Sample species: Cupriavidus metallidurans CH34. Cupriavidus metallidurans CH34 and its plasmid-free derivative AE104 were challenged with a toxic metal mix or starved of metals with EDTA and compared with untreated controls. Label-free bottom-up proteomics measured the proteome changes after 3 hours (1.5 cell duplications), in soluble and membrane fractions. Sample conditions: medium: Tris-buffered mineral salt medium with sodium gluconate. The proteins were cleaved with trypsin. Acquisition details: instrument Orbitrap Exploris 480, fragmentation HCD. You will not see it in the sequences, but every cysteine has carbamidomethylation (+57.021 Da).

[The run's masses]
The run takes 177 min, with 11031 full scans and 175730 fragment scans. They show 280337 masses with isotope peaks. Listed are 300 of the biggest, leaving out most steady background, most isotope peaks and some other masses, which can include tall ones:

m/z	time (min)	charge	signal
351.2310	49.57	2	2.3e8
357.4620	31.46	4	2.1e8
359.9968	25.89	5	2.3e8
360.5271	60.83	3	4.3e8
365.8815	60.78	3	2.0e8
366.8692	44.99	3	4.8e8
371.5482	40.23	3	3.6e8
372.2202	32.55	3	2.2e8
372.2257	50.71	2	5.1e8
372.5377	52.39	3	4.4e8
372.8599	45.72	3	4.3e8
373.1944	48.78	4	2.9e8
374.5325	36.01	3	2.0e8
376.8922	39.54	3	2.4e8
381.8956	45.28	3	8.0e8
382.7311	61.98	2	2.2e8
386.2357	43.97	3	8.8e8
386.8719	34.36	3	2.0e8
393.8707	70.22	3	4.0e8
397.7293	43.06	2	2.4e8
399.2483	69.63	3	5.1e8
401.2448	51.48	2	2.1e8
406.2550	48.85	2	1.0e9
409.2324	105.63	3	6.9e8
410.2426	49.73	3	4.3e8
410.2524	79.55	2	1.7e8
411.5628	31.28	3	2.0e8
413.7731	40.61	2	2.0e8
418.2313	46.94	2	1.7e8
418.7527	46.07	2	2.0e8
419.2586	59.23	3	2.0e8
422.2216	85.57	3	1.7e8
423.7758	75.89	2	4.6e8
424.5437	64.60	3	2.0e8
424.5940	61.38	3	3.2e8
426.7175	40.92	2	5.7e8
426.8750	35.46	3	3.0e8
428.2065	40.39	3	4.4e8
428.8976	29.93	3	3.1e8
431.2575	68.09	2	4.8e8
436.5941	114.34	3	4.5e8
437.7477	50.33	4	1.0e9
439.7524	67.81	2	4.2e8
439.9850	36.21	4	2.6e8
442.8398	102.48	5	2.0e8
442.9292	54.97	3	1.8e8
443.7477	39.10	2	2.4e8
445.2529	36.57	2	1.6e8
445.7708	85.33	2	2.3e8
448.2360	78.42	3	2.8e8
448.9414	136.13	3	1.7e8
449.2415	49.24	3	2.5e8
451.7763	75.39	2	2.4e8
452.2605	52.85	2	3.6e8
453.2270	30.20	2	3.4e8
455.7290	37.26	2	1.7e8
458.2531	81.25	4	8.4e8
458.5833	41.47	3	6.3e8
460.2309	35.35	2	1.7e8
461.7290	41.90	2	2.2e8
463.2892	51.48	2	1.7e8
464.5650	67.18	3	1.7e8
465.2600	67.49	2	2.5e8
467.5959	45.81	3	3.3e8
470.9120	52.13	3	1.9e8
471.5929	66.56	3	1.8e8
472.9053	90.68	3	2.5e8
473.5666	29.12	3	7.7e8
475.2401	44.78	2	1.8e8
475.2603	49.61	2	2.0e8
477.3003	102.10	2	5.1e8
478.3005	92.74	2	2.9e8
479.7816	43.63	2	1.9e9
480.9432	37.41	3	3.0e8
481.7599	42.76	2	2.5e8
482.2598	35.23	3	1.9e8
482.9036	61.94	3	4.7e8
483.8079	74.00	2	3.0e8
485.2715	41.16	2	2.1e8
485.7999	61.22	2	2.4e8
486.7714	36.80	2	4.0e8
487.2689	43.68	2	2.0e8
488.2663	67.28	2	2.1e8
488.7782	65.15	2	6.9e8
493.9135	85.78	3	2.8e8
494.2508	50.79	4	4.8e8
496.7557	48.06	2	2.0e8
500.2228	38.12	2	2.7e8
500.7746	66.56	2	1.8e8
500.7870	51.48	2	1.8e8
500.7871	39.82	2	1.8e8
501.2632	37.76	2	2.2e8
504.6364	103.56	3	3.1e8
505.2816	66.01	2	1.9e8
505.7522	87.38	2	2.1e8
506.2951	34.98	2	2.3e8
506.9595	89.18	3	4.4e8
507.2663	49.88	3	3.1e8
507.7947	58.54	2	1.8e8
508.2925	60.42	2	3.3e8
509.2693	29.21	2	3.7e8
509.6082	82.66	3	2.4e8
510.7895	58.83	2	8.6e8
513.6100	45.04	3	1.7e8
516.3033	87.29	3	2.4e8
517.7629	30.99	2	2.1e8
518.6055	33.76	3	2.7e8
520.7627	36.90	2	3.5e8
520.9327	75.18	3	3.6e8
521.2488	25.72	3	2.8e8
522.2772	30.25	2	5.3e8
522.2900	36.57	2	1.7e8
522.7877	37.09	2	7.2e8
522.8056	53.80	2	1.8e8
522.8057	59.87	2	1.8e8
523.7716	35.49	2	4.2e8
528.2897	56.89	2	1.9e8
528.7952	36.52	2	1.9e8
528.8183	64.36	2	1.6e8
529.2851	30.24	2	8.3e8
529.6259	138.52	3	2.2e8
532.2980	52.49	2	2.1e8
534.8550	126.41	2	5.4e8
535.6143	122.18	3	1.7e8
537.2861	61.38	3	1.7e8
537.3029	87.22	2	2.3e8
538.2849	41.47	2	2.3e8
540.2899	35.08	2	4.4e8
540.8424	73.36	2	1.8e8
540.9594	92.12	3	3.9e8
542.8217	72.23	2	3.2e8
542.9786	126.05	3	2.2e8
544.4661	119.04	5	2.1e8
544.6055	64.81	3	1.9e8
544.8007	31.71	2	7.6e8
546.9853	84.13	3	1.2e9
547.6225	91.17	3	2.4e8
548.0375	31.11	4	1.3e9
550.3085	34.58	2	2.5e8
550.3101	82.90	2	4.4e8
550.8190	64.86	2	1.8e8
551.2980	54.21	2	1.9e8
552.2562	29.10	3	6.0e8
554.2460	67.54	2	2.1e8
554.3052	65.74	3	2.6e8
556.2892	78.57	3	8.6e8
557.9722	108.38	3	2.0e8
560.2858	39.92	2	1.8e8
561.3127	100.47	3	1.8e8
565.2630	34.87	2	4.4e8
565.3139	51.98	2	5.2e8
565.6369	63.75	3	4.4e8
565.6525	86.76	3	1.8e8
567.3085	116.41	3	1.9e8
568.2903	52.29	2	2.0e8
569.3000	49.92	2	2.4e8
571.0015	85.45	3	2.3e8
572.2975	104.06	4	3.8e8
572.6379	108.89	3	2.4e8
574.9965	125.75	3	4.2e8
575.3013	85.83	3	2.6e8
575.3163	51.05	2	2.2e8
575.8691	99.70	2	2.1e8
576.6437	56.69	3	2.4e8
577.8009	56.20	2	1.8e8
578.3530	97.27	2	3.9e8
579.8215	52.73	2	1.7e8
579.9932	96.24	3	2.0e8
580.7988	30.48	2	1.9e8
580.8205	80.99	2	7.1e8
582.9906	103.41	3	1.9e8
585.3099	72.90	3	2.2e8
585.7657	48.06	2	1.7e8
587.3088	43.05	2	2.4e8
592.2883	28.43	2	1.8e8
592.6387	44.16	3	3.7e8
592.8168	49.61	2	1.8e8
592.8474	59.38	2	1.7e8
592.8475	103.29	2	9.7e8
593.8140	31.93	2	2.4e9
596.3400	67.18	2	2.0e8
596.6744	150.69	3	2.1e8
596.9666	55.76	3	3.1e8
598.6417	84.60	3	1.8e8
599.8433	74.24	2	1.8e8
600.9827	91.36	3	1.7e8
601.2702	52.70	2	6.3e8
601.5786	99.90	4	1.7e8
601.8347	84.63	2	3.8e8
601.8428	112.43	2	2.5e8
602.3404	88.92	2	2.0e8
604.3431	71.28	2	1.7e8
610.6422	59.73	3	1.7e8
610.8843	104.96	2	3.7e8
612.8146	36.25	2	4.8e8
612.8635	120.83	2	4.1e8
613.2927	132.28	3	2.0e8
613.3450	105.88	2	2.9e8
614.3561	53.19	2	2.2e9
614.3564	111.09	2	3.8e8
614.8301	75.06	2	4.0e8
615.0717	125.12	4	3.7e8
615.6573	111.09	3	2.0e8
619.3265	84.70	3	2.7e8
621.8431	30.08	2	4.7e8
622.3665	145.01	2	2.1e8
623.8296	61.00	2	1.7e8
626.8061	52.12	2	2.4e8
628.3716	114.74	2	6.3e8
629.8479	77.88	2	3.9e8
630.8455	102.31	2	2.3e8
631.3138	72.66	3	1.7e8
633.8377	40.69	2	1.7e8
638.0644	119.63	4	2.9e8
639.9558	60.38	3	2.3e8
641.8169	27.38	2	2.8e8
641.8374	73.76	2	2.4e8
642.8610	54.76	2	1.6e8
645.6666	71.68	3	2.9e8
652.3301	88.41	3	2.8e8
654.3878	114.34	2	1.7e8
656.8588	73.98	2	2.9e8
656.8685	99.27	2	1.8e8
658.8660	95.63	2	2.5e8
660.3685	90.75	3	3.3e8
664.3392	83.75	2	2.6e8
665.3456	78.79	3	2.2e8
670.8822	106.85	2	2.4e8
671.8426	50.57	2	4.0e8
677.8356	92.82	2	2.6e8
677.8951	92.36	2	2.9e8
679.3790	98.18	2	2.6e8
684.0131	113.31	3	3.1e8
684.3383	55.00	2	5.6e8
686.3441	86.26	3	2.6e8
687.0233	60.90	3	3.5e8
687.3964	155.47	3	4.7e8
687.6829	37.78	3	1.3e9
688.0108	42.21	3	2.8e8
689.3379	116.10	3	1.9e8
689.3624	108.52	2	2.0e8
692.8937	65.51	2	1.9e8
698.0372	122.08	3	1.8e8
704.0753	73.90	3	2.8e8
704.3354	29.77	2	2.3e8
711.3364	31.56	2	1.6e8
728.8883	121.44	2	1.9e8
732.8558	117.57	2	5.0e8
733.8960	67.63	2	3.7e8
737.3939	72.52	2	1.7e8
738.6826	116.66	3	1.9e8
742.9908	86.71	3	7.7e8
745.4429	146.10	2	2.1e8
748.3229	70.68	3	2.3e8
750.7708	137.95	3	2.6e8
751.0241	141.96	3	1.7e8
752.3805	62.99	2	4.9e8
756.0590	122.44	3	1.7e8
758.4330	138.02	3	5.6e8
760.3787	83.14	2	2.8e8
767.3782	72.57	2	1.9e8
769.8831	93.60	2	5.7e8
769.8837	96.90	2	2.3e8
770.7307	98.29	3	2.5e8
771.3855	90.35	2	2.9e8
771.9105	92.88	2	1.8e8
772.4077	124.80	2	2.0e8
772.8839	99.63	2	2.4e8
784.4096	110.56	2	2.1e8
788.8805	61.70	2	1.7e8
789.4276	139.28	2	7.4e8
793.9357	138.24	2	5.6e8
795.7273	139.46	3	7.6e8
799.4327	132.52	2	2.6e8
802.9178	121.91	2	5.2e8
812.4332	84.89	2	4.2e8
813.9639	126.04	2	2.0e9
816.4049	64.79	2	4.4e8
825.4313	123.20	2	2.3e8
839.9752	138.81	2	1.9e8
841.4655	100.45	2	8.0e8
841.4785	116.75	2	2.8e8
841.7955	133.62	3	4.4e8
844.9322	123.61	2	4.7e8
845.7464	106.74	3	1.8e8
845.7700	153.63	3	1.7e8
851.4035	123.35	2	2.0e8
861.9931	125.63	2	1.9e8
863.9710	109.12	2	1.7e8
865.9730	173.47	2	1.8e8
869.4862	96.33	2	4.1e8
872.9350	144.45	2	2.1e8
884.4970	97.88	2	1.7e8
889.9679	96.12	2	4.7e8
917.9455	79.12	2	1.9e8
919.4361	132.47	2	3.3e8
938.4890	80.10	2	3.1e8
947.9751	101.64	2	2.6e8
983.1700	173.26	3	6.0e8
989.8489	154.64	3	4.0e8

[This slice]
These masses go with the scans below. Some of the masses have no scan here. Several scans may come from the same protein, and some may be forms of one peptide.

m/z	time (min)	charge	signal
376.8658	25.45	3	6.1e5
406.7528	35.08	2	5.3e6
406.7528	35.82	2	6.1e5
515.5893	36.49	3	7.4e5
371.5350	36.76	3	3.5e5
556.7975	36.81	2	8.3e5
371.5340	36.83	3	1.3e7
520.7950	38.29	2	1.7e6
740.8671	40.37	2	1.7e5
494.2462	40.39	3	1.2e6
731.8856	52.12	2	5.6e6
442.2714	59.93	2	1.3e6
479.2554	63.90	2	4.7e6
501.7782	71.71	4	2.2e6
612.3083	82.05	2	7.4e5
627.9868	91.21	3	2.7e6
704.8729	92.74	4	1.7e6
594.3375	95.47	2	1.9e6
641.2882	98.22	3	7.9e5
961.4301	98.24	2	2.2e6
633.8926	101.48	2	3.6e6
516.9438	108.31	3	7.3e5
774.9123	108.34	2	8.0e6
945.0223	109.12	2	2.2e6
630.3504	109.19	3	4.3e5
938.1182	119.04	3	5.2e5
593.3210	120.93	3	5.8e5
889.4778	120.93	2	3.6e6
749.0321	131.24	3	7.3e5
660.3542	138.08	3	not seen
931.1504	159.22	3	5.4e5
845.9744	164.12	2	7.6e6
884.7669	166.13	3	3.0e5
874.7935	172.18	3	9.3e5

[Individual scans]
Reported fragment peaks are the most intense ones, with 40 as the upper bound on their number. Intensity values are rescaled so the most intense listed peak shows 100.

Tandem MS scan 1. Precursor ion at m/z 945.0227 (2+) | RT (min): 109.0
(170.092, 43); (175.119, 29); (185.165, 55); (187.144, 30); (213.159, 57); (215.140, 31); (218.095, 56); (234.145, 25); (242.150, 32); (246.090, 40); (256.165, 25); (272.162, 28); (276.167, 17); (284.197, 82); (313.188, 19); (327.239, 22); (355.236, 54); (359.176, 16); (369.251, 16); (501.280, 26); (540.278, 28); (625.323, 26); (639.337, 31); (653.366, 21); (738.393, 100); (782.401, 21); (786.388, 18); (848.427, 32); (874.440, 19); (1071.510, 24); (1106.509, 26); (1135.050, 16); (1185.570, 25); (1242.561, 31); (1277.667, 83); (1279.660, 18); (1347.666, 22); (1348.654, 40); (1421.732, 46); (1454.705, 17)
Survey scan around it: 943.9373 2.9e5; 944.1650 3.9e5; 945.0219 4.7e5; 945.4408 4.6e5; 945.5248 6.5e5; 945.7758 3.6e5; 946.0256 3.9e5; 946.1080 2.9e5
Likeliest peptide: LVAALGSPGGSQIIEYVSK - fairly high
Source protein: Glutathione hydrolase proenzyme (ggt, Q1LPS0)
Assigned peaks:
m/z 234.145: y2
m/z 625.323: y5
m/z 738.393: y6
m/z 1277.667: y12
m/z 639.337: y12++
m/z 1421.732: y14
m/z 213.159: b2
m/z 284.197: b3
m/z 355.236: b4
m/z 1347.666: y13-NH3
m/z 185.165: a2
m/z 327.239: a4
m/z 242.150: int. QI
m/z 256.165: int. AAL
m/z 313.188: int. AALG
m/z 540.278: int. PGGSQI

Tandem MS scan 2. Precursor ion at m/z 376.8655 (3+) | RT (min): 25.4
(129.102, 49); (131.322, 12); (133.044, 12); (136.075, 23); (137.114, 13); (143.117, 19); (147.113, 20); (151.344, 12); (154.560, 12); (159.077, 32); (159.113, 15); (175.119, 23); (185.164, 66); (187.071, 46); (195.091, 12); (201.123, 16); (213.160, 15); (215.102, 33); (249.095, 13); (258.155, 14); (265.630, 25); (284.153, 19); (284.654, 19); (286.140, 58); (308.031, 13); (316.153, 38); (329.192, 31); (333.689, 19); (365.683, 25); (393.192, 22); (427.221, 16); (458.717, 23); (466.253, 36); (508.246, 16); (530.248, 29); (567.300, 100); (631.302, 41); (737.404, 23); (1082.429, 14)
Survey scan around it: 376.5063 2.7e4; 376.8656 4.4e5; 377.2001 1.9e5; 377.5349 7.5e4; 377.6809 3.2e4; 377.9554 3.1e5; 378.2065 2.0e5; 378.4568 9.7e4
Likeliest peptide: IVDAVTHAM[Oxidation]R - high
Source protein: Methionine aminotransferase, PLP-dependent (ybdL, Q1LPR4)
Assigned peaks:
m/z 175.119: y1
m/z 393.192: y3
m/z 530.248: y4
m/z 265.630: y4++
m/z 631.302: y5
m/z 316.153: y5++
m/z 365.683: y6++
m/z 458.717: y8++
m/z 508.246: y9++
m/z 213.160: b2
m/z 258.155: y2-CH4SO
m/z 329.192: y3-CH4SO
m/z 466.253: y4-CH4SO
m/z 567.300: y5-CH4SO
m/z 284.153: y5-CH4SO++
m/z 333.689: y6-CH4SO++
m/z 737.404: y7-CH4SO
m/z 185.164: a2
m/z 286.140: int. VDA

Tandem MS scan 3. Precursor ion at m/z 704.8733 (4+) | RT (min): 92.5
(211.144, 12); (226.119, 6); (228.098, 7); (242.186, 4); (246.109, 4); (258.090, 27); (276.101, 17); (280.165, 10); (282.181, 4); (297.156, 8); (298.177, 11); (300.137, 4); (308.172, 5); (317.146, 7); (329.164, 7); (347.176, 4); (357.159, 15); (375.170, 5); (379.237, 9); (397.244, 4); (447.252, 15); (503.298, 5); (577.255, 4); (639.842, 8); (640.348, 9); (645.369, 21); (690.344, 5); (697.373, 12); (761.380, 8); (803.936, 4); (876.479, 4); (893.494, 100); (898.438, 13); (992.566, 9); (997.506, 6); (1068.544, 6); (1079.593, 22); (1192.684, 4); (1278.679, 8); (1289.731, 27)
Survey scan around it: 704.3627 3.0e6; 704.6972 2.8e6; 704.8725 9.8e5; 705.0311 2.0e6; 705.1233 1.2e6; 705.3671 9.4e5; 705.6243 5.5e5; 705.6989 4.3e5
Likeliest peptide: LKPAQVNTPAGFEANPLAVHAISEADR - fairly high
Source protein: Glutathione hydrolase proenzyme (ggt, Q1LPS0)
Assigned peaks:
m/z 577.255: y5
m/z 690.344: y6
m/z 761.380: y7
m/z 898.438: y8
m/z 997.506: y9
m/z 1068.544: y10
m/z 1278.679: y12
m/z 639.842: y12++
m/z 242.186: b2
Further peaks fit a co-eluting peptide: GMSVMSTGAPISVPVGHGTLGR (3+), giving b3 276.101, b4 375.170, y6 640.348, y7 697.373, y9 893.494, y10 992.566, y11 1079.593, y12 1192.684, y13 1289.731

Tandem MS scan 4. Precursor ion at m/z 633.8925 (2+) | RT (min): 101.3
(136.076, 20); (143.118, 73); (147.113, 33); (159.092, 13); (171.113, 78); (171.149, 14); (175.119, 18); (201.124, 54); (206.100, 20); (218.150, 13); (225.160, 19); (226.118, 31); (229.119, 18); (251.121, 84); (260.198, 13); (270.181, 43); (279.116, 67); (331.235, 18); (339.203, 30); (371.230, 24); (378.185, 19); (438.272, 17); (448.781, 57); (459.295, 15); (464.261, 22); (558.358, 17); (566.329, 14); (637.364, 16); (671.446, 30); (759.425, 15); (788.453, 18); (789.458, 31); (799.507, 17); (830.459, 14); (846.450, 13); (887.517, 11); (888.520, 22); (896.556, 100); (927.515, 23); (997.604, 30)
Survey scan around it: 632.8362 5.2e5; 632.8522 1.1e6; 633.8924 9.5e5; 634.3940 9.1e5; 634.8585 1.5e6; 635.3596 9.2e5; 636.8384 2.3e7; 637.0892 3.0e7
Likeliest peptide: GLVTPQLVQALK - high
Source protein: Glutathione hydrolase proenzyme (ggt, Q1LPS0)
Assigned peaks:
m/z 147.113: y1
m/z 260.198: y2
m/z 331.235: y3
m/z 459.295: y4
m/z 558.358: y5
m/z 671.446: y6
m/z 799.507: y7
m/z 896.556: y8
m/z 448.781: y8++
m/z 997.604: y9
m/z 171.113: b2
m/z 270.181: b3
m/z 371.230: b4
m/z 143.118: a2
m/z 201.124: int. VT
m/z 226.118: int. PQ
m/z 339.203: int. PQL
m/z 438.272: int. PQLV
m/z 566.329: int. PQLVQ
m/z 637.364: int. PQLVQA

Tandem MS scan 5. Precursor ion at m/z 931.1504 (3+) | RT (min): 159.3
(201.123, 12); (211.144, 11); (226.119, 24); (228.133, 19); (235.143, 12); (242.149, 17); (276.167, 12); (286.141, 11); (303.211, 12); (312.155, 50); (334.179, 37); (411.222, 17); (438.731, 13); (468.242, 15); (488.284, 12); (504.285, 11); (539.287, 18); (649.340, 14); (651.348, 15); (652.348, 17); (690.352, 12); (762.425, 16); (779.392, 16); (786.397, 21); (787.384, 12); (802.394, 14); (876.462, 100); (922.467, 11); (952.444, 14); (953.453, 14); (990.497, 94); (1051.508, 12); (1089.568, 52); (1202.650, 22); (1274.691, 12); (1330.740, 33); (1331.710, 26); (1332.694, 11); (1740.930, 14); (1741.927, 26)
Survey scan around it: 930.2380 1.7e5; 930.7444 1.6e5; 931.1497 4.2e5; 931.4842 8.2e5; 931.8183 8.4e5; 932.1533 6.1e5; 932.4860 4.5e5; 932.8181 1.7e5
Likeliest peptide: GLYVADADFVPVDVGALVNPQYLAER - fairly high
Source protein: Glutathione hydrolase proenzyme (ggt, Q1LPS0)
Assigned peaks:
m/z 488.284: y4
m/z 651.348: y5
m/z 779.392: y6
m/z 876.462: y7
m/z 438.731: y7++
m/z 990.497: y8
m/z 1089.568: y9
m/z 1202.650: y10
m/z 1740.930: y16
m/z 334.179: b3
m/z 504.285: b5
m/z 690.352: b7
m/z 952.444: b9
m/z 1051.508: b10
m/z 226.119: int. PQ
m/z 228.133: int. VGA
m/z 242.149: int. GAL
m/z 286.141: int. VAD
m/z 312.155: int. PVD
m/z 411.222: int. VPVD
m/z 539.287: int. PVDVGA
m/z 953.453: b9 13C
m/z 1741.927: y16 13C

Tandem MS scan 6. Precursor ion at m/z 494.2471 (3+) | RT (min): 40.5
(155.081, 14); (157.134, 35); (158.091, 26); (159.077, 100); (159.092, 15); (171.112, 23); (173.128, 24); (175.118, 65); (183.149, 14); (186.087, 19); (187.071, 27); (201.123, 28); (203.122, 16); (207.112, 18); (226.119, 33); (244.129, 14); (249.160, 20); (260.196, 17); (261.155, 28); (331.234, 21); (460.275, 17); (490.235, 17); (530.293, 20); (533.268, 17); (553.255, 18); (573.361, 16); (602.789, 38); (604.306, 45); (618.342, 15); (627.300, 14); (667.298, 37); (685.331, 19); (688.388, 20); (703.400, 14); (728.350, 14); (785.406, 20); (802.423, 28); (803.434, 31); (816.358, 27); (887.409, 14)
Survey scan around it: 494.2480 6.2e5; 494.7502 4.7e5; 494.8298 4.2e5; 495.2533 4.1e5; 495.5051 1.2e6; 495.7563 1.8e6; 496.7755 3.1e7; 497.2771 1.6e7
Likeliest peptide: HMAAAANPLATEAGR - fairly high
Source protein: Glutathione hydrolase proenzyme (ggt, Q1LPS0)
Assigned peaks:
m/z 175.118: y1
m/z 533.268: y5
m/z 604.306: y6
m/z 553.255: b6
m/z 667.298: b7
m/z 158.091: y1-NH3

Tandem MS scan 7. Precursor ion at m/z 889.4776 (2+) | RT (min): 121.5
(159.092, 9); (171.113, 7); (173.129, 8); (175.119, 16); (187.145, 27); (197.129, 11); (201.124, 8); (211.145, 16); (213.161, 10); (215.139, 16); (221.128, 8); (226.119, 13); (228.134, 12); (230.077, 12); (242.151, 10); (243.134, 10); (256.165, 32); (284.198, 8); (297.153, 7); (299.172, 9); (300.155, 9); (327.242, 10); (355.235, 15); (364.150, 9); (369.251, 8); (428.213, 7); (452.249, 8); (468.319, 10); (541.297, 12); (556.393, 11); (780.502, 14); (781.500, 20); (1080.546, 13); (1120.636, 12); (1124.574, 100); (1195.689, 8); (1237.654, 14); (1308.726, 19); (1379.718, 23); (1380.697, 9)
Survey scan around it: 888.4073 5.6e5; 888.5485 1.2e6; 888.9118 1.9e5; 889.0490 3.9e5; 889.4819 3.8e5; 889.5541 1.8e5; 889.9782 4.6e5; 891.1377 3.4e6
Likeliest peptide: EIGVAAIPVSAFYSTPR - fairly high
Source protein: Methionine aminotransferase, PLP-dependent (ybdL, Q1LPR4)
Assigned peaks:
m/z 175.119: y1
m/z 1124.574: y10
m/z 1237.654: y11
m/z 1379.718: y13
m/z 243.134: b2
m/z 300.155: b3
m/z 541.297: b6
m/z 452.249: b5-H2O
m/z 215.139: a2
m/z 228.134: int. GVA
m/z 242.151: int. VAA
m/z 256.165: int. AAI
m/z 299.172: int. GVAA
m/z 355.235: int. VAAI

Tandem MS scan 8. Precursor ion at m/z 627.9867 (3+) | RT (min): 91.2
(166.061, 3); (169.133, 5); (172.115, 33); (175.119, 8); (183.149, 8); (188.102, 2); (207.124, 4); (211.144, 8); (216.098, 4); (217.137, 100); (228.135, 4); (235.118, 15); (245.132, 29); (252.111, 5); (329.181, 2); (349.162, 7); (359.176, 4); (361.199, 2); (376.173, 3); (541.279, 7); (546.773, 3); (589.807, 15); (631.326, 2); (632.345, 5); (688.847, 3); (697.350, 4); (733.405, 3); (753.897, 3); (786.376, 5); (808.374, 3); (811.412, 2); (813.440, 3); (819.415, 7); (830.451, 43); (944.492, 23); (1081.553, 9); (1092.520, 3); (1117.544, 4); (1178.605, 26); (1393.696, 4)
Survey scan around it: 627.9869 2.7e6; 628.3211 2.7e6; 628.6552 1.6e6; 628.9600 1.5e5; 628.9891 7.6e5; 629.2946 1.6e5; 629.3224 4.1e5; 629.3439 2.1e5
Likeliest peptide: MIMINTPHNPTGTIWR - high
Source protein: Methionine aminotransferase, PLP-dependent (ybdL, Q1LPR4)
Assigned peaks:
m/z 175.119: y1
m/z 361.199: y2
m/z 632.345: y5
m/z 733.405: y6
m/z 830.451: y7
m/z 944.492: y8
m/z 1081.553: y9
m/z 541.279: y9++
m/z 1178.605: y10
m/z 589.807: y10++
m/z 1393.696: y12
m/z 697.350: y12++
m/z 753.897: y13++
m/z 819.415: y14++
m/z 245.132: b2
m/z 376.173: b3
m/z 631.326: y11-H2O++
m/z 217.137: a2
m/z 188.102: int. NT-CO
m/z 207.124: int. PH-CO
m/z 216.098: int. NT
m/z 228.135: int. IN
m/z 235.118: int. PH
m/z 252.111: int. HN
m/z 329.181: int. INT
m/z 349.162: int. PHN
m/z 359.176: int. MIN

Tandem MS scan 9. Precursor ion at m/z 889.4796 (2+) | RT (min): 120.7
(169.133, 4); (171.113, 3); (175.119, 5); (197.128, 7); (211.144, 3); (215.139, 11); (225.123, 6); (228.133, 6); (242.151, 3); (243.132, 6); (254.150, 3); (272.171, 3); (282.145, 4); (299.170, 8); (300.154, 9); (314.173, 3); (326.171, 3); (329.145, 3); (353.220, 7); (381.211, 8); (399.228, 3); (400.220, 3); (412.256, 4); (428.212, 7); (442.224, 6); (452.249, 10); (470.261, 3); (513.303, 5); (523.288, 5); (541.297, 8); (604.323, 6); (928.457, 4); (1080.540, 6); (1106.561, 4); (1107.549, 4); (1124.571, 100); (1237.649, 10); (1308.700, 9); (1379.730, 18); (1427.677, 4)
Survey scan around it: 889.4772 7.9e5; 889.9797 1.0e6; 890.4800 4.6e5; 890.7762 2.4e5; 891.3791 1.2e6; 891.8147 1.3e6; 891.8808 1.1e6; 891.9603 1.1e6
Same precursor as scan 7. Shared peaks include that scan's b2, b3, b6, y1, y10, y11 and y13.
Likeliest peptide: EIGVAAIPVSAFYSTPR - high
Source protein: Methionine aminotransferase, PLP-dependent (ybdL, Q1LPR4)
Assigned peaks:
m/z 175.119: y1
m/z 272.171: y2
m/z 928.457: y8
m/z 1124.571: y10
m/z 1237.649: y11
m/z 1308.700: y12
m/z 1379.730: y13
m/z 243.132: b2
m/z 300.154: b3
m/z 399.228: b4
m/z 470.261: b5
m/z 541.297: b6
m/z 1106.561: y10-H2O
m/z 1107.549: y10-NH3
m/z 225.123: b2-H2O
m/z 282.145: b3-H2O
m/z 381.211: b4-H2O
m/z 452.249: b5-H2O
m/z 523.288: b6-H2O
m/z 215.139: a2
m/z 513.303: a6
m/z 169.133: int. PV-CO
m/z 171.113: int. IG
m/z 197.128: int. PV
m/z 211.144: int. IP
m/z 228.133: int. GVA
m/z 242.151: int. VAA
m/z 299.170: int. GVAA
m/z 353.220: int. AAIP

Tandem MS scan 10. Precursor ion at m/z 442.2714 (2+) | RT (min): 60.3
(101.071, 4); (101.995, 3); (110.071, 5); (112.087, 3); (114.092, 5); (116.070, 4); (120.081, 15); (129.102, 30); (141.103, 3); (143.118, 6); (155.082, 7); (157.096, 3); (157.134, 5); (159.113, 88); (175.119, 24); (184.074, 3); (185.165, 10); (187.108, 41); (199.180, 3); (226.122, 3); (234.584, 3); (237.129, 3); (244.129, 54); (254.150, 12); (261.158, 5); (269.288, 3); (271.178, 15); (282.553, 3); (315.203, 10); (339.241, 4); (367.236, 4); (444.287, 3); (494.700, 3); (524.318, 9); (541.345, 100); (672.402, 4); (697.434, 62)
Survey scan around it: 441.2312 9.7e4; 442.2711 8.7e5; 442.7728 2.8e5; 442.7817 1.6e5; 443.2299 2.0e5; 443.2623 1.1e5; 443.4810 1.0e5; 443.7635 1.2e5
Likeliest peptide: SVGVPGVLR - medium
Source protein: Glutathione hydrolase proenzyme (ggt, Q1LPS0), if the peptide is right
Assigned peaks:
m/z 175.119: y1
m/z 541.345: y5
m/z 271.178: y5++
m/z 697.434: y7
m/z 187.108: b2
m/z 244.129: b3
m/z 524.318: y5-NH3
m/z 159.113: a2
m/z 129.102: int. VG-CO
m/z 155.082: int. PG
m/z 157.096: int. VG
m/z 254.150: int. GVP
m/z 367.236: int. PGVL
m/z 112.087: imm(R-NH3)

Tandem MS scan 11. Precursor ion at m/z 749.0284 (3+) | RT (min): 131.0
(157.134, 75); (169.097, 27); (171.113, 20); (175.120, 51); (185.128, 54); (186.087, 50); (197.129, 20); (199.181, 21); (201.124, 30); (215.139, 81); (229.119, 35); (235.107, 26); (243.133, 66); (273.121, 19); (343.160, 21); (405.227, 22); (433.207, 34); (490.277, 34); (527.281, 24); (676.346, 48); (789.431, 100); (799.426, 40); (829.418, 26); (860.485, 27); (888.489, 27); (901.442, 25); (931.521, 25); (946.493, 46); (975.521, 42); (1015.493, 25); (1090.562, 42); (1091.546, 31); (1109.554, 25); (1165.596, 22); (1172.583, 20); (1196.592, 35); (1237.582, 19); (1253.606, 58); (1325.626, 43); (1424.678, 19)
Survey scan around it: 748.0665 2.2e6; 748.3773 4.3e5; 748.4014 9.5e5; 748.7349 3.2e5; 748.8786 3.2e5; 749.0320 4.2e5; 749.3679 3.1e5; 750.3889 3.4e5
Likeliest peptide: GGALSMTTTVESYFGSHIMVR via the M+1 peak - fairly high
Source protein: Glutathione hydrolase proenzyme (ggt, Q1LPS0)
Assigned peaks:
m/z 175.120: y1
m/z 405.227: y3
m/z 799.426: y7
m/z 946.493: y8
m/z 1109.554: y9
m/z 1196.592: y10
m/z 1325.626: y11
m/z 186.087: b3
m/z 1091.546: y9-H2O
m/z 901.442: b10-H2O

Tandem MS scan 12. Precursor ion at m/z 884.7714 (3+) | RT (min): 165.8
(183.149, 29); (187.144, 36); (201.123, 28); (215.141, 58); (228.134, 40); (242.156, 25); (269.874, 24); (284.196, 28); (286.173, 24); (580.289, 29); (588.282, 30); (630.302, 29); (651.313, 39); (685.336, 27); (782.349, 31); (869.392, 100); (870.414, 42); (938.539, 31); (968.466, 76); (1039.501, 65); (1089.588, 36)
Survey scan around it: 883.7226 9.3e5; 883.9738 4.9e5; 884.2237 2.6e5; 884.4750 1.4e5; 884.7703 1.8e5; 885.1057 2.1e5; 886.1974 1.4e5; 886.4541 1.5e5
Likeliest peptide: TLVGLLDWNMDVQQAVSMANFGSR - fairly high
Source protein: Glutathione hydrolase proenzyme (ggt, Q1LPS0)
Assigned peaks:
m/z 580.289: y5
m/z 651.313: y6
m/z 782.349: y7
m/z 869.392: y8
m/z 968.466: y9
m/z 1039.501: y10
m/z 215.141: b2
m/z 187.144: a2
m/z 228.134: int. VQ
m/z 284.196: int. GLL

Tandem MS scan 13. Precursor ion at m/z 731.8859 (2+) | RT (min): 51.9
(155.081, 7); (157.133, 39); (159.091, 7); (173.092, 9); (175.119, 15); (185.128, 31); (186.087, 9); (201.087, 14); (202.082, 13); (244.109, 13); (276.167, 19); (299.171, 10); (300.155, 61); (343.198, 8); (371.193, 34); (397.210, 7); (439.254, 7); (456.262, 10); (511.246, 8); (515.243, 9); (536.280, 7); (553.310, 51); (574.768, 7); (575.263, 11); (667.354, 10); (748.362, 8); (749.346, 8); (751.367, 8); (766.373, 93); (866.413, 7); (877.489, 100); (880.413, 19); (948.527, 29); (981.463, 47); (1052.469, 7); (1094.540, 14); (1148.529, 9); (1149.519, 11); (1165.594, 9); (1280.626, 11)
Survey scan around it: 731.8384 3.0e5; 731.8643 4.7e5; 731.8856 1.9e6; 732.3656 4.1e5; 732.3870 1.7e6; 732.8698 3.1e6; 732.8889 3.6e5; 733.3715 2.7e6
Likeliest peptide: AESNLAPLNPPPSR - high
Source protein: Methionine aminotransferase, PLP-dependent (ybdL, Q1LPR4)
Assigned peaks:
m/z 175.119: y1
m/z 456.262: y4
m/z 553.310: y5
m/z 667.354: y6
m/z 877.489: y8
m/z 439.254: y8++
m/z 948.527: y9
m/z 201.087: b2
m/z 515.243: b5
m/z 536.280: y5-NH3
m/z 173.092: a2
m/z 299.171: int. NLA

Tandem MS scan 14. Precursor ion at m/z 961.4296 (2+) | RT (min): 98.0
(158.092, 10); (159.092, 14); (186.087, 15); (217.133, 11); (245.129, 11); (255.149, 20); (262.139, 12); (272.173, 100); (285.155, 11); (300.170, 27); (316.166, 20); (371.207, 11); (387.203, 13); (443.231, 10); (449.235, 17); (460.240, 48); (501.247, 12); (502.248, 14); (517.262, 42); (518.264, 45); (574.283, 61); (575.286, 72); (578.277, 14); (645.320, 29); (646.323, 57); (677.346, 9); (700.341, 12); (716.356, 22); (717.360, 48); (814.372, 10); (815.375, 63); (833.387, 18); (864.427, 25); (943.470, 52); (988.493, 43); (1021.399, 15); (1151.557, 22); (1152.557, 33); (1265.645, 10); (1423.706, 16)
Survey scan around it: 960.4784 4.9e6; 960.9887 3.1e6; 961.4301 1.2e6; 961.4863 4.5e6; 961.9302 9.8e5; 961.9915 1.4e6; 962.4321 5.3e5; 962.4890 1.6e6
Likeliest peptide: NAVNLGQGFPDFDCDPR - fairly high
Source protein: Methionine aminotransferase, PLP-dependent (ybdL, Q1LPR4)
Assigned peaks:
m/z 272.173: y2
m/z 387.203: y3
m/z 1021.399: y8
m/z 186.087: b2
m/z 285.155: b3
m/z 255.149: y2-NH3
m/z 158.092: a2

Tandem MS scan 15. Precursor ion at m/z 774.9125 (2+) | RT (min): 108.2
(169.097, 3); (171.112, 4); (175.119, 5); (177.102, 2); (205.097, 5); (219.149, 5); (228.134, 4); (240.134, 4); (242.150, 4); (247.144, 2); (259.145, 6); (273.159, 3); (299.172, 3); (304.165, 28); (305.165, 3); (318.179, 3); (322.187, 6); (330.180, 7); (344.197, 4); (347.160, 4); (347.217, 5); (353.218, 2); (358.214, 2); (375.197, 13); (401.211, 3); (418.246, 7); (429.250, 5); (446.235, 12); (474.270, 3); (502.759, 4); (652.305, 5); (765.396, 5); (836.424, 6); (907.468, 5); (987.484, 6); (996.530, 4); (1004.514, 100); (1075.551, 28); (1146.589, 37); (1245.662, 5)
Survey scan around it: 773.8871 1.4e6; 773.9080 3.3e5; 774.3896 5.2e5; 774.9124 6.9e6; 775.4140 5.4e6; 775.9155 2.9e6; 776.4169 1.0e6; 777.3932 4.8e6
Likeliest peptide: VGFVAAPAALSNEFR - high
Source protein: Methionine aminotransferase, PLP-dependent (ybdL, Q1LPR4)
Assigned peaks:
m/z 175.119: y1
m/z 322.187: y2
m/z 652.305: y5
m/z 765.396: y6
m/z 836.424: y7
m/z 907.468: y8
m/z 1004.514: y9
m/z 502.759: y9++
m/z 1075.551: y10
m/z 1146.589: y11
m/z 1245.662: y12
m/z 304.165: b3
m/z 474.270: b5
m/z 987.484: y9-NH3
m/z 169.097: int. AP
m/z 171.112: int. VA
m/z 177.102: int. GF-CO
m/z 205.097: int. GF
m/z 219.149: int. FV-CO
m/z 240.134: int. AAP
m/z 242.150: int. VAA
m/z 247.144: int. FV
m/z 318.179: int. FVA
m/z 353.218: int. PAAL

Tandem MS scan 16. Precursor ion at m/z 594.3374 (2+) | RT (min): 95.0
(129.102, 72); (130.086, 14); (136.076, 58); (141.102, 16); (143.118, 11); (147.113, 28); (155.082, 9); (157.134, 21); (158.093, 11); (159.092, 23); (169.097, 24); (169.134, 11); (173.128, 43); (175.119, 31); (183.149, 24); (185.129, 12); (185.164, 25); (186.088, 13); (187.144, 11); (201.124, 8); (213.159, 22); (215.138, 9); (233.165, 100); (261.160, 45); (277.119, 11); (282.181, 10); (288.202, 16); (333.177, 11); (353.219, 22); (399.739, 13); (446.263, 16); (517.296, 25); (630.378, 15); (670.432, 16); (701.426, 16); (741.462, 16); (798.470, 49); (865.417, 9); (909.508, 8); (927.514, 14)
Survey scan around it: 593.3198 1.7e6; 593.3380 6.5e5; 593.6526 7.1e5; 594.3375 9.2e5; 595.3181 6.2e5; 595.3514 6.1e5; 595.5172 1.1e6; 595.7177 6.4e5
Likeliest peptide: LFEPAIALADK - high
Source protein: Glutathione hydrolase proenzyme (ggt, Q1LPS0)
Assigned peaks:
m/z 147.113: y1
m/z 333.177: y3
m/z 446.263: y4
m/z 517.296: y5
m/z 630.378: y6
m/z 798.470: y8
m/z 399.739: y8++
m/z 927.514: y9
m/z 261.160: b2
m/z 129.102: y1-H2O
m/z 130.086: y1-NH3
m/z 909.508: y9-H2O
m/z 233.165: a2
m/z 282.181: int. PAI
m/z 353.219: int. PAIA

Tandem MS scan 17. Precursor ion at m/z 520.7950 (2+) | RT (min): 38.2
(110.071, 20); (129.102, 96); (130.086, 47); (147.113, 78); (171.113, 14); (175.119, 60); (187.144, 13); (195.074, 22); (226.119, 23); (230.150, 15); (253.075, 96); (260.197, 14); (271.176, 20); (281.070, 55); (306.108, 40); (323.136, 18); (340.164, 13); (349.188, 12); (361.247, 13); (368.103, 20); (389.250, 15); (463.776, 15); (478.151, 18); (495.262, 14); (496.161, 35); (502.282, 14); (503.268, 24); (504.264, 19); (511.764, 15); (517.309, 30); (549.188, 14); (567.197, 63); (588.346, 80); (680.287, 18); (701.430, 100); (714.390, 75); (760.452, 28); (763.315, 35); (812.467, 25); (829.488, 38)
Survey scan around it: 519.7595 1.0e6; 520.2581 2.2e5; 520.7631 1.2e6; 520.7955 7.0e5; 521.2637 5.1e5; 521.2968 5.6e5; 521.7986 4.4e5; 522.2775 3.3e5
Likeliest peptide: NPQLAQTLR - high
Source protein: Glutathione hydrolase proenzyme (ggt, Q1LPS0)
Assigned peaks:
m/z 175.119: y1
m/z 389.250: y3
m/z 517.309: y4
m/z 588.346: y5
m/z 701.430: y6
m/z 829.488: y7
m/z 463.776: y8++
m/z 340.164: b3
m/z 271.176: y2-NH3
m/z 812.467: y7-NH3
m/z 195.074: b2-NH3
m/z 323.136: b3-NH3

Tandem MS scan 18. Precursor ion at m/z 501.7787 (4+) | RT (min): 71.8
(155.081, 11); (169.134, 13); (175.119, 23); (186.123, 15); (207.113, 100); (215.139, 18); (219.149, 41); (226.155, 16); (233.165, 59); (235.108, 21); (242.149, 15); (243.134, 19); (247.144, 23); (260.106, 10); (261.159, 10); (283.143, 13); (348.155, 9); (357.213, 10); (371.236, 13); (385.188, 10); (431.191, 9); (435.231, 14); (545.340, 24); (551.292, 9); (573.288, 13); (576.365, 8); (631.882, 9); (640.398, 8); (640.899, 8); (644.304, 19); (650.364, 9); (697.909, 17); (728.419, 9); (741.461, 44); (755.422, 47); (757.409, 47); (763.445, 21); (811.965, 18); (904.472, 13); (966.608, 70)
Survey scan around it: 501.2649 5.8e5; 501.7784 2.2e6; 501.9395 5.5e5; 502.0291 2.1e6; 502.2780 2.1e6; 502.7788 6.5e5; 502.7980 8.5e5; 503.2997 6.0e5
Likeliest peptide: AYFLDDQGKPKPVGTLVR - high
Source protein: Glutathione hydrolase proenzyme (ggt, Q1LPS0)
Assigned peaks:
m/z 175.119: y1
m/z 545.340: y5
m/z 741.461: y7
m/z 371.236: y7++
m/z 966.608: y9
m/z 576.365: y11++
m/z 640.398: y12++
m/z 697.909: y13++
m/z 755.422: y14++
m/z 811.965: y15++
m/z 235.108: b2
m/z 631.882: y12-NH3++
m/z 207.113: a2
m/z 186.123: int. GK
m/z 215.139: int. TL
m/z 226.155: int. KP
m/z 233.165: int. FL-CO
m/z 261.159: int. FL
m/z 640.899: y12++ 13C

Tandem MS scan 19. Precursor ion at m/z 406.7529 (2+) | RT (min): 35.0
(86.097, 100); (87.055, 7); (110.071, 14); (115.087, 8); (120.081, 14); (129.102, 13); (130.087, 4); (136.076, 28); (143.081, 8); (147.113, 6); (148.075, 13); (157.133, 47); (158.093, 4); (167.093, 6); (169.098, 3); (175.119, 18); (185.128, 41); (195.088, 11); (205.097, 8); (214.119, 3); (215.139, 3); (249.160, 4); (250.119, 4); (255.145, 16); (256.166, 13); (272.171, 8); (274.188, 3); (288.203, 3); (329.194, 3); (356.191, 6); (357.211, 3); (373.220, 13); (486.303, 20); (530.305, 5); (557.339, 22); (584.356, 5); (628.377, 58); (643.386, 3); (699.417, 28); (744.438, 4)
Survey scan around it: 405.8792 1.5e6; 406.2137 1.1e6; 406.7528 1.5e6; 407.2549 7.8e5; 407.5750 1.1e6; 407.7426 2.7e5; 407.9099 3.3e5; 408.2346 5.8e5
Likeliest peptide: LAAAITPR - high
Source protein: Methionine aminotransferase, PLP-dependent (ybdL, Q1LPR4)
Assigned peaks:
m/z 175.119: y1
m/z 272.171: y2
m/z 373.220: y3
m/z 486.303: y4
m/z 557.339: y5
m/z 628.377: y6
m/z 699.417: y7
m/z 185.128: b2
m/z 256.166: b3
m/z 158.093: y1-NH3
m/z 255.145: y2-NH3
m/z 356.191: y3-NH3
m/z 157.133: a2
m/z 115.087: int. AA-CO
m/z 143.081: int. AA
m/z 214.119: int. AAA
m/z 215.139: int. IT
m/z 357.211: int. AAIT
m/z 86.097: imm(L/I)

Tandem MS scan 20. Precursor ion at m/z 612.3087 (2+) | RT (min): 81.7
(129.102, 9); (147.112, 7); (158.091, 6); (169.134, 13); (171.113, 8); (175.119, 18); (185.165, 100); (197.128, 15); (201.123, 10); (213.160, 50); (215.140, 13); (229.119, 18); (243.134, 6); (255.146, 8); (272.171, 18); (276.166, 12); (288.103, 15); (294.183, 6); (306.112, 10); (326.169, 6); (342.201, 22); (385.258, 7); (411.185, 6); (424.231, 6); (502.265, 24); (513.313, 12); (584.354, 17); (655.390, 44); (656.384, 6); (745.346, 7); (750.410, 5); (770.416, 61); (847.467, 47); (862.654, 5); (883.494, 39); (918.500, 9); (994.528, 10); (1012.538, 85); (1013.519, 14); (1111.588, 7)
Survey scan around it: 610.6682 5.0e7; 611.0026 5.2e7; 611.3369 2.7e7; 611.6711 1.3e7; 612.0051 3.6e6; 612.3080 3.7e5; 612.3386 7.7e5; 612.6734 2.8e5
Likeliest peptide: SSMAPTLVFDR - medium
Source protein: Glutathione hydrolase proenzyme (ggt, Q1LPS0), if the peptide is right
Assigned peaks:
m/z 175.119: y1
m/z 750.410: y6
m/z 847.467: y7
m/z 424.231: y7++
m/z 918.500: y8
m/z 306.112: b3
m/z 158.091: y1-NH3
m/z 288.103: b3-H2O
Further peaks fit a co-eluting peptide: LVELDAAQLPR (2+), giving b2 213.160, y2 272.171, b3 342.201, y4 513.313, y5 584.354, y6 655.390, y7 770.416, y8 883.494, y9 1012.538

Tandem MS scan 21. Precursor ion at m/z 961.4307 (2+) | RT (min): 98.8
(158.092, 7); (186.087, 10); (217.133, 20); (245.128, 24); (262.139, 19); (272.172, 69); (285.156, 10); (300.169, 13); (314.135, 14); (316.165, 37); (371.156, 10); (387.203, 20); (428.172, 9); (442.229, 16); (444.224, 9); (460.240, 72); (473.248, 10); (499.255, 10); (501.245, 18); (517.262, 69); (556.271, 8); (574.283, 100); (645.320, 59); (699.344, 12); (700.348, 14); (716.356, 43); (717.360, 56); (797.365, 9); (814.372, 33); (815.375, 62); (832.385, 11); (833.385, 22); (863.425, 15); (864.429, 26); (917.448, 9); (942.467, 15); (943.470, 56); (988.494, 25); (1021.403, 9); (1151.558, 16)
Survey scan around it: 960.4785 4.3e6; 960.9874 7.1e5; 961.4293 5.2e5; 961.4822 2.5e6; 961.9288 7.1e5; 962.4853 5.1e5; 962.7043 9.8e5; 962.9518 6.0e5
Same precursor as scan 14. The peaks in common include scan 14's b2, b3, y2, y3 and y8.
Likeliest peptide: NAVNLGQGFPDFDCDPR - fairly high
Source protein: Methionine aminotransferase, PLP-dependent (ybdL, Q1LPR4)
Assigned peaks:
m/z 272.172: y2
m/z 387.203: y3
m/z 1021.403: y8
m/z 186.087: b2
m/z 285.156: b3
m/z 158.092: a2

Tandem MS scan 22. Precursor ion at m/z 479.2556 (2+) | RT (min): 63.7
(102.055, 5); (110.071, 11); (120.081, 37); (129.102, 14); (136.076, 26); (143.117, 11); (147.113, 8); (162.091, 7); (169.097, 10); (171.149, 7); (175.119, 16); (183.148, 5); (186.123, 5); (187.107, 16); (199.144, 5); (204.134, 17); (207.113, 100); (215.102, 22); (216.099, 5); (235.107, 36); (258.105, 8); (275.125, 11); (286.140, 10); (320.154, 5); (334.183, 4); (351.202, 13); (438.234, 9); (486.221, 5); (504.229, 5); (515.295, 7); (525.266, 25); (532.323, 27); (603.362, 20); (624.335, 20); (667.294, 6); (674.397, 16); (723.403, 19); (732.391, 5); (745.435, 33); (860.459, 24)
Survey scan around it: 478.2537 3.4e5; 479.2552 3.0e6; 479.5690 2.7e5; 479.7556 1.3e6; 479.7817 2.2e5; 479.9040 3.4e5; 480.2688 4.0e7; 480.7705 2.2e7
Likeliest peptide: SFVVSSFGK - high
Source protein: Methionine aminotransferase, PLP-dependent (ybdL, Q1LPR4)
Assigned peaks:
m/z 147.113: y1
m/z 204.134: y2
m/z 351.202: y3
m/z 438.234: y4
m/z 525.266: y5
m/z 624.335: y6
m/z 723.403: y7
m/z 235.107: b2
m/z 129.102: y1-H2O
m/z 186.123: y2-H2O
m/z 187.107: y2-NH3
m/z 207.113: a2
m/z 171.149: int. VV-CO
m/z 199.144: int. VV
m/z 120.081: imm(F)

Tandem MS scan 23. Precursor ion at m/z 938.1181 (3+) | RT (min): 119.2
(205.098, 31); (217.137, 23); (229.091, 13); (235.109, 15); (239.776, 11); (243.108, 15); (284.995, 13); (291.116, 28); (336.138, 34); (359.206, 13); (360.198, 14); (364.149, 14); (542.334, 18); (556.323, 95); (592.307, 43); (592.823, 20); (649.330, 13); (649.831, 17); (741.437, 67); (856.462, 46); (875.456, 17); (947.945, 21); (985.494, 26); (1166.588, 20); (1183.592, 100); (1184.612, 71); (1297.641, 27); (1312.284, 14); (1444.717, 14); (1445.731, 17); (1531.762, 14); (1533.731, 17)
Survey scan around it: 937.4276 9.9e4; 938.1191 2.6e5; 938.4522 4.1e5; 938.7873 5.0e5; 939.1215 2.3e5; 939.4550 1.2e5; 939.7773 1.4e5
Likeliest peptide: GFMLNNQLTDFSFNPTEN[Deamidated]GKPVANR - high
Source protein: Glutathione hydrolase proenzyme (ggt, Q1LPS0)
Assigned peaks:
m/z 360.198: y3
m/z 556.323: y5
m/z 741.437: y7
m/z 856.462: y8
m/z 985.494: y9
m/z 1183.592: y11
m/z 592.307: y11++
m/z 1297.641: y12
m/z 649.330: y12++
m/z 1444.717: y13
m/z 1531.762: y14
m/z 947.945: y17++
m/z 205.098: b2
m/z 336.138: b3
m/z 1166.588: y11-NH3
m/z 229.091: int. NN
m/z 235.109: int. FS
m/z 243.108: int. NQ
m/z 364.149: int. TDF
m/z 649.831: y12++ 13C
m/z 1445.731: y13 13C

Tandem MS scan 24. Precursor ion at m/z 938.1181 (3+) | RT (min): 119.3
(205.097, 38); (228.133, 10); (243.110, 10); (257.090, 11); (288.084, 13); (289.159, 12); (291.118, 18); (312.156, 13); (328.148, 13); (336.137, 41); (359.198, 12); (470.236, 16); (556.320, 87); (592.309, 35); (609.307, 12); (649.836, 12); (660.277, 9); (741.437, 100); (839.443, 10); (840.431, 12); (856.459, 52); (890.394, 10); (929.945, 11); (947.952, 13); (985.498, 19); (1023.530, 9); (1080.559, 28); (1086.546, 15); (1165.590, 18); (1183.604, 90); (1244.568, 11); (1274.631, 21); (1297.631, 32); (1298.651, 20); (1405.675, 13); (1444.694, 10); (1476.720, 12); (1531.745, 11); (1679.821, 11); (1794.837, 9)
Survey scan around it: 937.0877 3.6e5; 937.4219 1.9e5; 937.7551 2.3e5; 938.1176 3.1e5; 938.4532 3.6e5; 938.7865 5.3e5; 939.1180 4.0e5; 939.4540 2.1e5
The same precursor as scan 23 and at about the same time. The peaks in common include that scan's y8, y9, y11, y11++, y12, y13, y14 and y17++.
Likeliest peptide: GFMLNNQLTDFSFNPTEN[Deamidated]GKPVANR - high
Source protein: Glutathione hydrolase proenzyme (ggt, Q1LPS0)
Assigned peaks:
m/z 289.159: y2
m/z 556.320: y5
m/z 741.437: y7
m/z 856.459: y8
m/z 985.498: y9
m/z 1086.546: y10
m/z 1183.604: y11
m/z 592.309: y11++
m/z 1297.631: y12
m/z 1444.694: y13
m/z 1531.745: y14
m/z 947.952: y17++
m/z 205.097: b2
m/z 336.137: b3
m/z 839.443: y8-NH3
m/z 1165.590: y11-H2O
m/z 660.277: b6-NH3
m/z 228.133: int. LN
m/z 243.110: int. NQ
m/z 328.148: int. PTE
m/z 470.236: int. LNNQ

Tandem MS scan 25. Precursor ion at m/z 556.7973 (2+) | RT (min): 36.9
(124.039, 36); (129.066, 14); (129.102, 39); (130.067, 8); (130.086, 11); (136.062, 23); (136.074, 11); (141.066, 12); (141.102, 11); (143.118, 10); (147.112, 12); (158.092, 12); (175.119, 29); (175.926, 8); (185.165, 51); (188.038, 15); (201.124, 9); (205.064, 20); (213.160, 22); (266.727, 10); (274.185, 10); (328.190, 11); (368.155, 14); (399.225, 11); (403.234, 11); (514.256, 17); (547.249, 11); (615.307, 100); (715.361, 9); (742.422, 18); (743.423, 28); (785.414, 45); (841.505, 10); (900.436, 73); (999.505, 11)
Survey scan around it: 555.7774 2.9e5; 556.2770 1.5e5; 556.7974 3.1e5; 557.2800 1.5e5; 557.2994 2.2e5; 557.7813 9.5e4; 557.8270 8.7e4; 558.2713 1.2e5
Compared with scan 2, the neutral mass is about 15.99 Da lighter. Recurring here: scan 2's b2 and y1. Moved by the same mass: that scan's y4 to 514.256, y5 to 615.307.
Likeliest peptide: IVDAVTHAMR - high
Source protein: Methionine aminotransferase, PLP-dependent (ybdL, Q1LPR4)
Assigned peaks:
m/z 175.119: y1
m/z 514.256: y4
m/z 615.307: y5
m/z 785.414: y7
m/z 900.436: y8
m/z 999.505: y9
m/z 213.160: b2
m/z 328.190: b3
m/z 399.225: b4
m/z 158.092: y1-NH3
m/z 185.165: a2
m/z 201.124: int. VT

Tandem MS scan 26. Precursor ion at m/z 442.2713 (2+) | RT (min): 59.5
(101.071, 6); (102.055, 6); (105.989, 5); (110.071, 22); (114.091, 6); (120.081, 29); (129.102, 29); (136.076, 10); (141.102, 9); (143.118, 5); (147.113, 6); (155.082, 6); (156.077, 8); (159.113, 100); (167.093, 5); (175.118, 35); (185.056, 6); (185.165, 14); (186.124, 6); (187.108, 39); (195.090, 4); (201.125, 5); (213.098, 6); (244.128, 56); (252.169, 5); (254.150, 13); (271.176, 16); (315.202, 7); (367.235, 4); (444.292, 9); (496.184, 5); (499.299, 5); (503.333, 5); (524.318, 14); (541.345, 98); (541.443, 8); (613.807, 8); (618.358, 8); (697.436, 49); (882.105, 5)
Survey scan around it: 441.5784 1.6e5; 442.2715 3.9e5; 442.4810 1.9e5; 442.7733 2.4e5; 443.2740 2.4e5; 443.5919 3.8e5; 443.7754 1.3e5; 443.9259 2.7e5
Likeliest peptide: SVGVPGVLR - fairly high
Source protein: Glutathione hydrolase proenzyme (ggt, Q1LPS0)
Assigned peaks:
m/z 175.118: y1
m/z 444.292: y4
m/z 541.345: y5
m/z 271.176: y5++
m/z 697.436: y7
m/z 187.108: b2
m/z 244.128: b3
m/z 524.318: y5-NH3
m/z 159.113: a2
m/z 155.082: int. PG
m/z 254.150: int. GVP
m/z 367.235: int. PGVL

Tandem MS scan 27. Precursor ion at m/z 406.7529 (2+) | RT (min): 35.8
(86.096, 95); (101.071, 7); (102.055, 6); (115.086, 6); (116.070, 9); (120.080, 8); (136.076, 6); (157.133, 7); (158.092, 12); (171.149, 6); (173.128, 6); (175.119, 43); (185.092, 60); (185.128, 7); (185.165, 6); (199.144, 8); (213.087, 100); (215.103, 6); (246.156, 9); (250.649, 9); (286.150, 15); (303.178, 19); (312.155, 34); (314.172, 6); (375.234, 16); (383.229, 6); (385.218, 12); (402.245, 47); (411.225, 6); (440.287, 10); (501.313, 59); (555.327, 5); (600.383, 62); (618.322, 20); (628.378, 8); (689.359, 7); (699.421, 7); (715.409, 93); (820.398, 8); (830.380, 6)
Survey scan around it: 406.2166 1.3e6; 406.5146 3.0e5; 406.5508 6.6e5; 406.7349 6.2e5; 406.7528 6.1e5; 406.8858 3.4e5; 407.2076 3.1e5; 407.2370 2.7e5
The same precursor as scan 19. Recurring here: that scan's b2, y1, y6 and y7.
Likeliest peptide: LAAAITPR - high
Source protein: Methionine aminotransferase, PLP-dependent (ybdL, Q1LPR4)
Assigned peaks:
m/z 175.119: y1
m/z 628.378: y6
m/z 699.421: y7
m/z 185.128: b2
m/z 440.287: b5
m/z 158.092: y1-NH3
m/z 157.133: a2
m/z 383.229: int. AITP
m/z 86.096: imm(L/I)

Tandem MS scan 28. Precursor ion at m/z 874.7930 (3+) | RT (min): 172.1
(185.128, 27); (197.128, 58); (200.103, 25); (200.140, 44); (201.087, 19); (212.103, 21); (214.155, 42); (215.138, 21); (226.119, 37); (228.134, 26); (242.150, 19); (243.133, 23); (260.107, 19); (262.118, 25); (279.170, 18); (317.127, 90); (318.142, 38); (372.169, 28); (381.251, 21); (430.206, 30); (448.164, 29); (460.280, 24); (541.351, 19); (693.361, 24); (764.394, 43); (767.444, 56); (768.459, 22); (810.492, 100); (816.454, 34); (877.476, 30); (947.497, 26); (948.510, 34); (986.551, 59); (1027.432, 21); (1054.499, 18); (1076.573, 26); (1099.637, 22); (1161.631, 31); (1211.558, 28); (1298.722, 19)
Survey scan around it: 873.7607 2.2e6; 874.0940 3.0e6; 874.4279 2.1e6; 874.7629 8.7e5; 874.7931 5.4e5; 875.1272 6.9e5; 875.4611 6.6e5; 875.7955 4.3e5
Likeliest peptide: VCGMPPPSSGGIAIAQILGNLEALEK - fairly high
Source protein: Glutathione hydrolase proenzyme (ggt, Q1LPS0)
Assigned peaks:
m/z 460.280: y4
m/z 816.454: y7
m/z 986.551: y9
m/z 1099.637: y10
m/z 1298.722: y12
m/z 260.107: b2
m/z 317.127: b3
m/z 448.164: b4
m/z 1027.432: b11
m/z 1211.558: b13
m/z 228.134: int. GGI
m/z 242.150: int. GIA

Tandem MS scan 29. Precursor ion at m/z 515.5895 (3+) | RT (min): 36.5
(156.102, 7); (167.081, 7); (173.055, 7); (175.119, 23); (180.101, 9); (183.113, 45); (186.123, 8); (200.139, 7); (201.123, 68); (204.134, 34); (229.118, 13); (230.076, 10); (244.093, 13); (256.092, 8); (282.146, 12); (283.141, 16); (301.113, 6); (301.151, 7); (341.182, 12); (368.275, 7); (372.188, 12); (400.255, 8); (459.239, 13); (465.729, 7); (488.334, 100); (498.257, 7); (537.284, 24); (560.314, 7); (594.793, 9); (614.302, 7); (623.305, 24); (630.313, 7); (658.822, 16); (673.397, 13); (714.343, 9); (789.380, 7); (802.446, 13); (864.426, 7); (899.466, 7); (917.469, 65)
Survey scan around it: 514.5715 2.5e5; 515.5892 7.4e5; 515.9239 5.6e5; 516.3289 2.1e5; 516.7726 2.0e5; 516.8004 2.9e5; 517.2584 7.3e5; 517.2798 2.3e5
Likeliest peptide: unknown

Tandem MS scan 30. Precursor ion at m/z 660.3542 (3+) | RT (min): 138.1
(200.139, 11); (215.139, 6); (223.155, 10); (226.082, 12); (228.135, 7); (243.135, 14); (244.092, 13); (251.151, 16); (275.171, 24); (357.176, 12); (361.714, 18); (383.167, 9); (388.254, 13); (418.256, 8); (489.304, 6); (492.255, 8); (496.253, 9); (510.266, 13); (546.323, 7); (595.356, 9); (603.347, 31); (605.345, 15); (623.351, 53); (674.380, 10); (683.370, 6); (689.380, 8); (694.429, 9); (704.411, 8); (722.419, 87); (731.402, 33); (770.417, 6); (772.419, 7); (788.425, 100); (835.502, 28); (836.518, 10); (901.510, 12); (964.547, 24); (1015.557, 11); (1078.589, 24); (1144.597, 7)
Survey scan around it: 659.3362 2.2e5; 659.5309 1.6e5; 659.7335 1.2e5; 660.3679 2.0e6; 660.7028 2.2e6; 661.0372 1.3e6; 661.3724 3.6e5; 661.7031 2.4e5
Likeliest peptide: LPNVGTTIFTVM[Oxidation]SALAAEK - low
Source protein: Methionine aminotransferase, PLP-dependent (ybdL, Q1LPR4), if the peptide is right
Assigned peaks:
m/z 689.380: y7
m/z 683.370: b7
m/z 772.419: y8-CH4SO
m/z 510.266: y10-NH3++

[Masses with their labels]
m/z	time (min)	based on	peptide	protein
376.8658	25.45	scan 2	IVDAVTHAM[Oxidation]R	ybdL
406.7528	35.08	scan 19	LAAAITPR	ybdL
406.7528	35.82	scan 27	LAAAITPR	ybdL
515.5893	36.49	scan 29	unknown	-
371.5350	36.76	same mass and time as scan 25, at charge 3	IVDAVTHAMR	ybdL
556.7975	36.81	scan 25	IVDAVTHAMR	ybdL
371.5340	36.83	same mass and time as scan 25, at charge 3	IVDAVTHAMR	ybdL
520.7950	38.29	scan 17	NPQLAQTLR	ggt
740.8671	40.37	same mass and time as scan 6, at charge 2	HMAAAANPLATEAGR	ggt
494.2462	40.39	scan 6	HMAAAANPLATEAGR	ggt
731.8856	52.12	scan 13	AESNLAPLNPPPSR	ybdL
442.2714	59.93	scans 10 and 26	SVGVPGVLR	ggt
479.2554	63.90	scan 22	SFVVSSFGK	ybdL
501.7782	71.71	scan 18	AYFLDDQGKPKPVGTLVR	ggt
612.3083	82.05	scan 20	SSMAPTLVFDR (uncertain)	ggt, if the peptide is right
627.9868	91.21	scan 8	MIMINTPHNPTGTIWR	ybdL
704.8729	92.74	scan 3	LKPAQVNTPAGFEANPLAVHAISEADR	ggt
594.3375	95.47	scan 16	LFEPAIALADK	ggt
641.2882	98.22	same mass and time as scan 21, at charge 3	NAVNLGQGFPDFDCDPR	ybdL
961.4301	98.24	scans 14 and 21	NAVNLGQGFPDFDCDPR	ybdL
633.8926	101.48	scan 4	GLVTPQLVQALK	ggt
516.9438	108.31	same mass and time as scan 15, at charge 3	VGFVAAPAALSNEFR	ybdL
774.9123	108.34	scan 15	VGFVAAPAALSNEFR	ybdL
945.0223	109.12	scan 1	LVAALGSPGGSQIIEYVSK	ggt
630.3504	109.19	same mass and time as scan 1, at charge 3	LVAALGSPGGSQIIEYVSK	ggt
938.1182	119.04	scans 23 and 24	GFMLNNQLTDFSFNPTEN[Deamidated]GKPVANR	ggt
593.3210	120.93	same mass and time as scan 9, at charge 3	EIGVAAIPVSAFYSTPR	ybdL
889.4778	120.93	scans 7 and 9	EIGVAAIPVSAFYSTPR	ybdL
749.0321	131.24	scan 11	GGALSMTTTVESYFGSHIMVR via the M+1 peak	ggt
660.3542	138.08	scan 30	LPNVGTTIFTVM[Oxidation]SALAAEK (uncertain)	ybdL, if the peptide is right
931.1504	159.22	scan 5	GLYVADADFVPVDVGALVNPQYLAER	ggt
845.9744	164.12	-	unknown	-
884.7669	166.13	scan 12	TLVGLLDWNMDVQQAVSMANFGSR	ggt
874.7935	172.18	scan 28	VCGMPPPSSGGIAIAQILGNLEALEK	ggt

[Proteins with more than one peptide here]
- Scans 1, 3, 4, 5, 6, 11, 12, 16, 17, 18, 23, 24, 26 and 28: 13 peptides of Glutathione hydrolase proenzyme (ggt, Q1LPS0). These scans cover residues 100-114, 195-203, 220-230, 256-282, 339-364, 374-400, 407-432, 477-522, 546-588 and 597-608 of its 653 residues. Scans 10 and 20 may belong here too.
- Scans 2, 7, 8, 9, 13, 14, 15, 19, 21, 22, 25 and 27: 8 peptides of Methionine aminotransferase, PLP-dependent (ybdL, Q1LPR4). These scans cover residues 2-15, 35-61, 160-167, 170-185, 232-240, 249-263 and 347-363 of its 389 residues. Scan 30 may belong here too.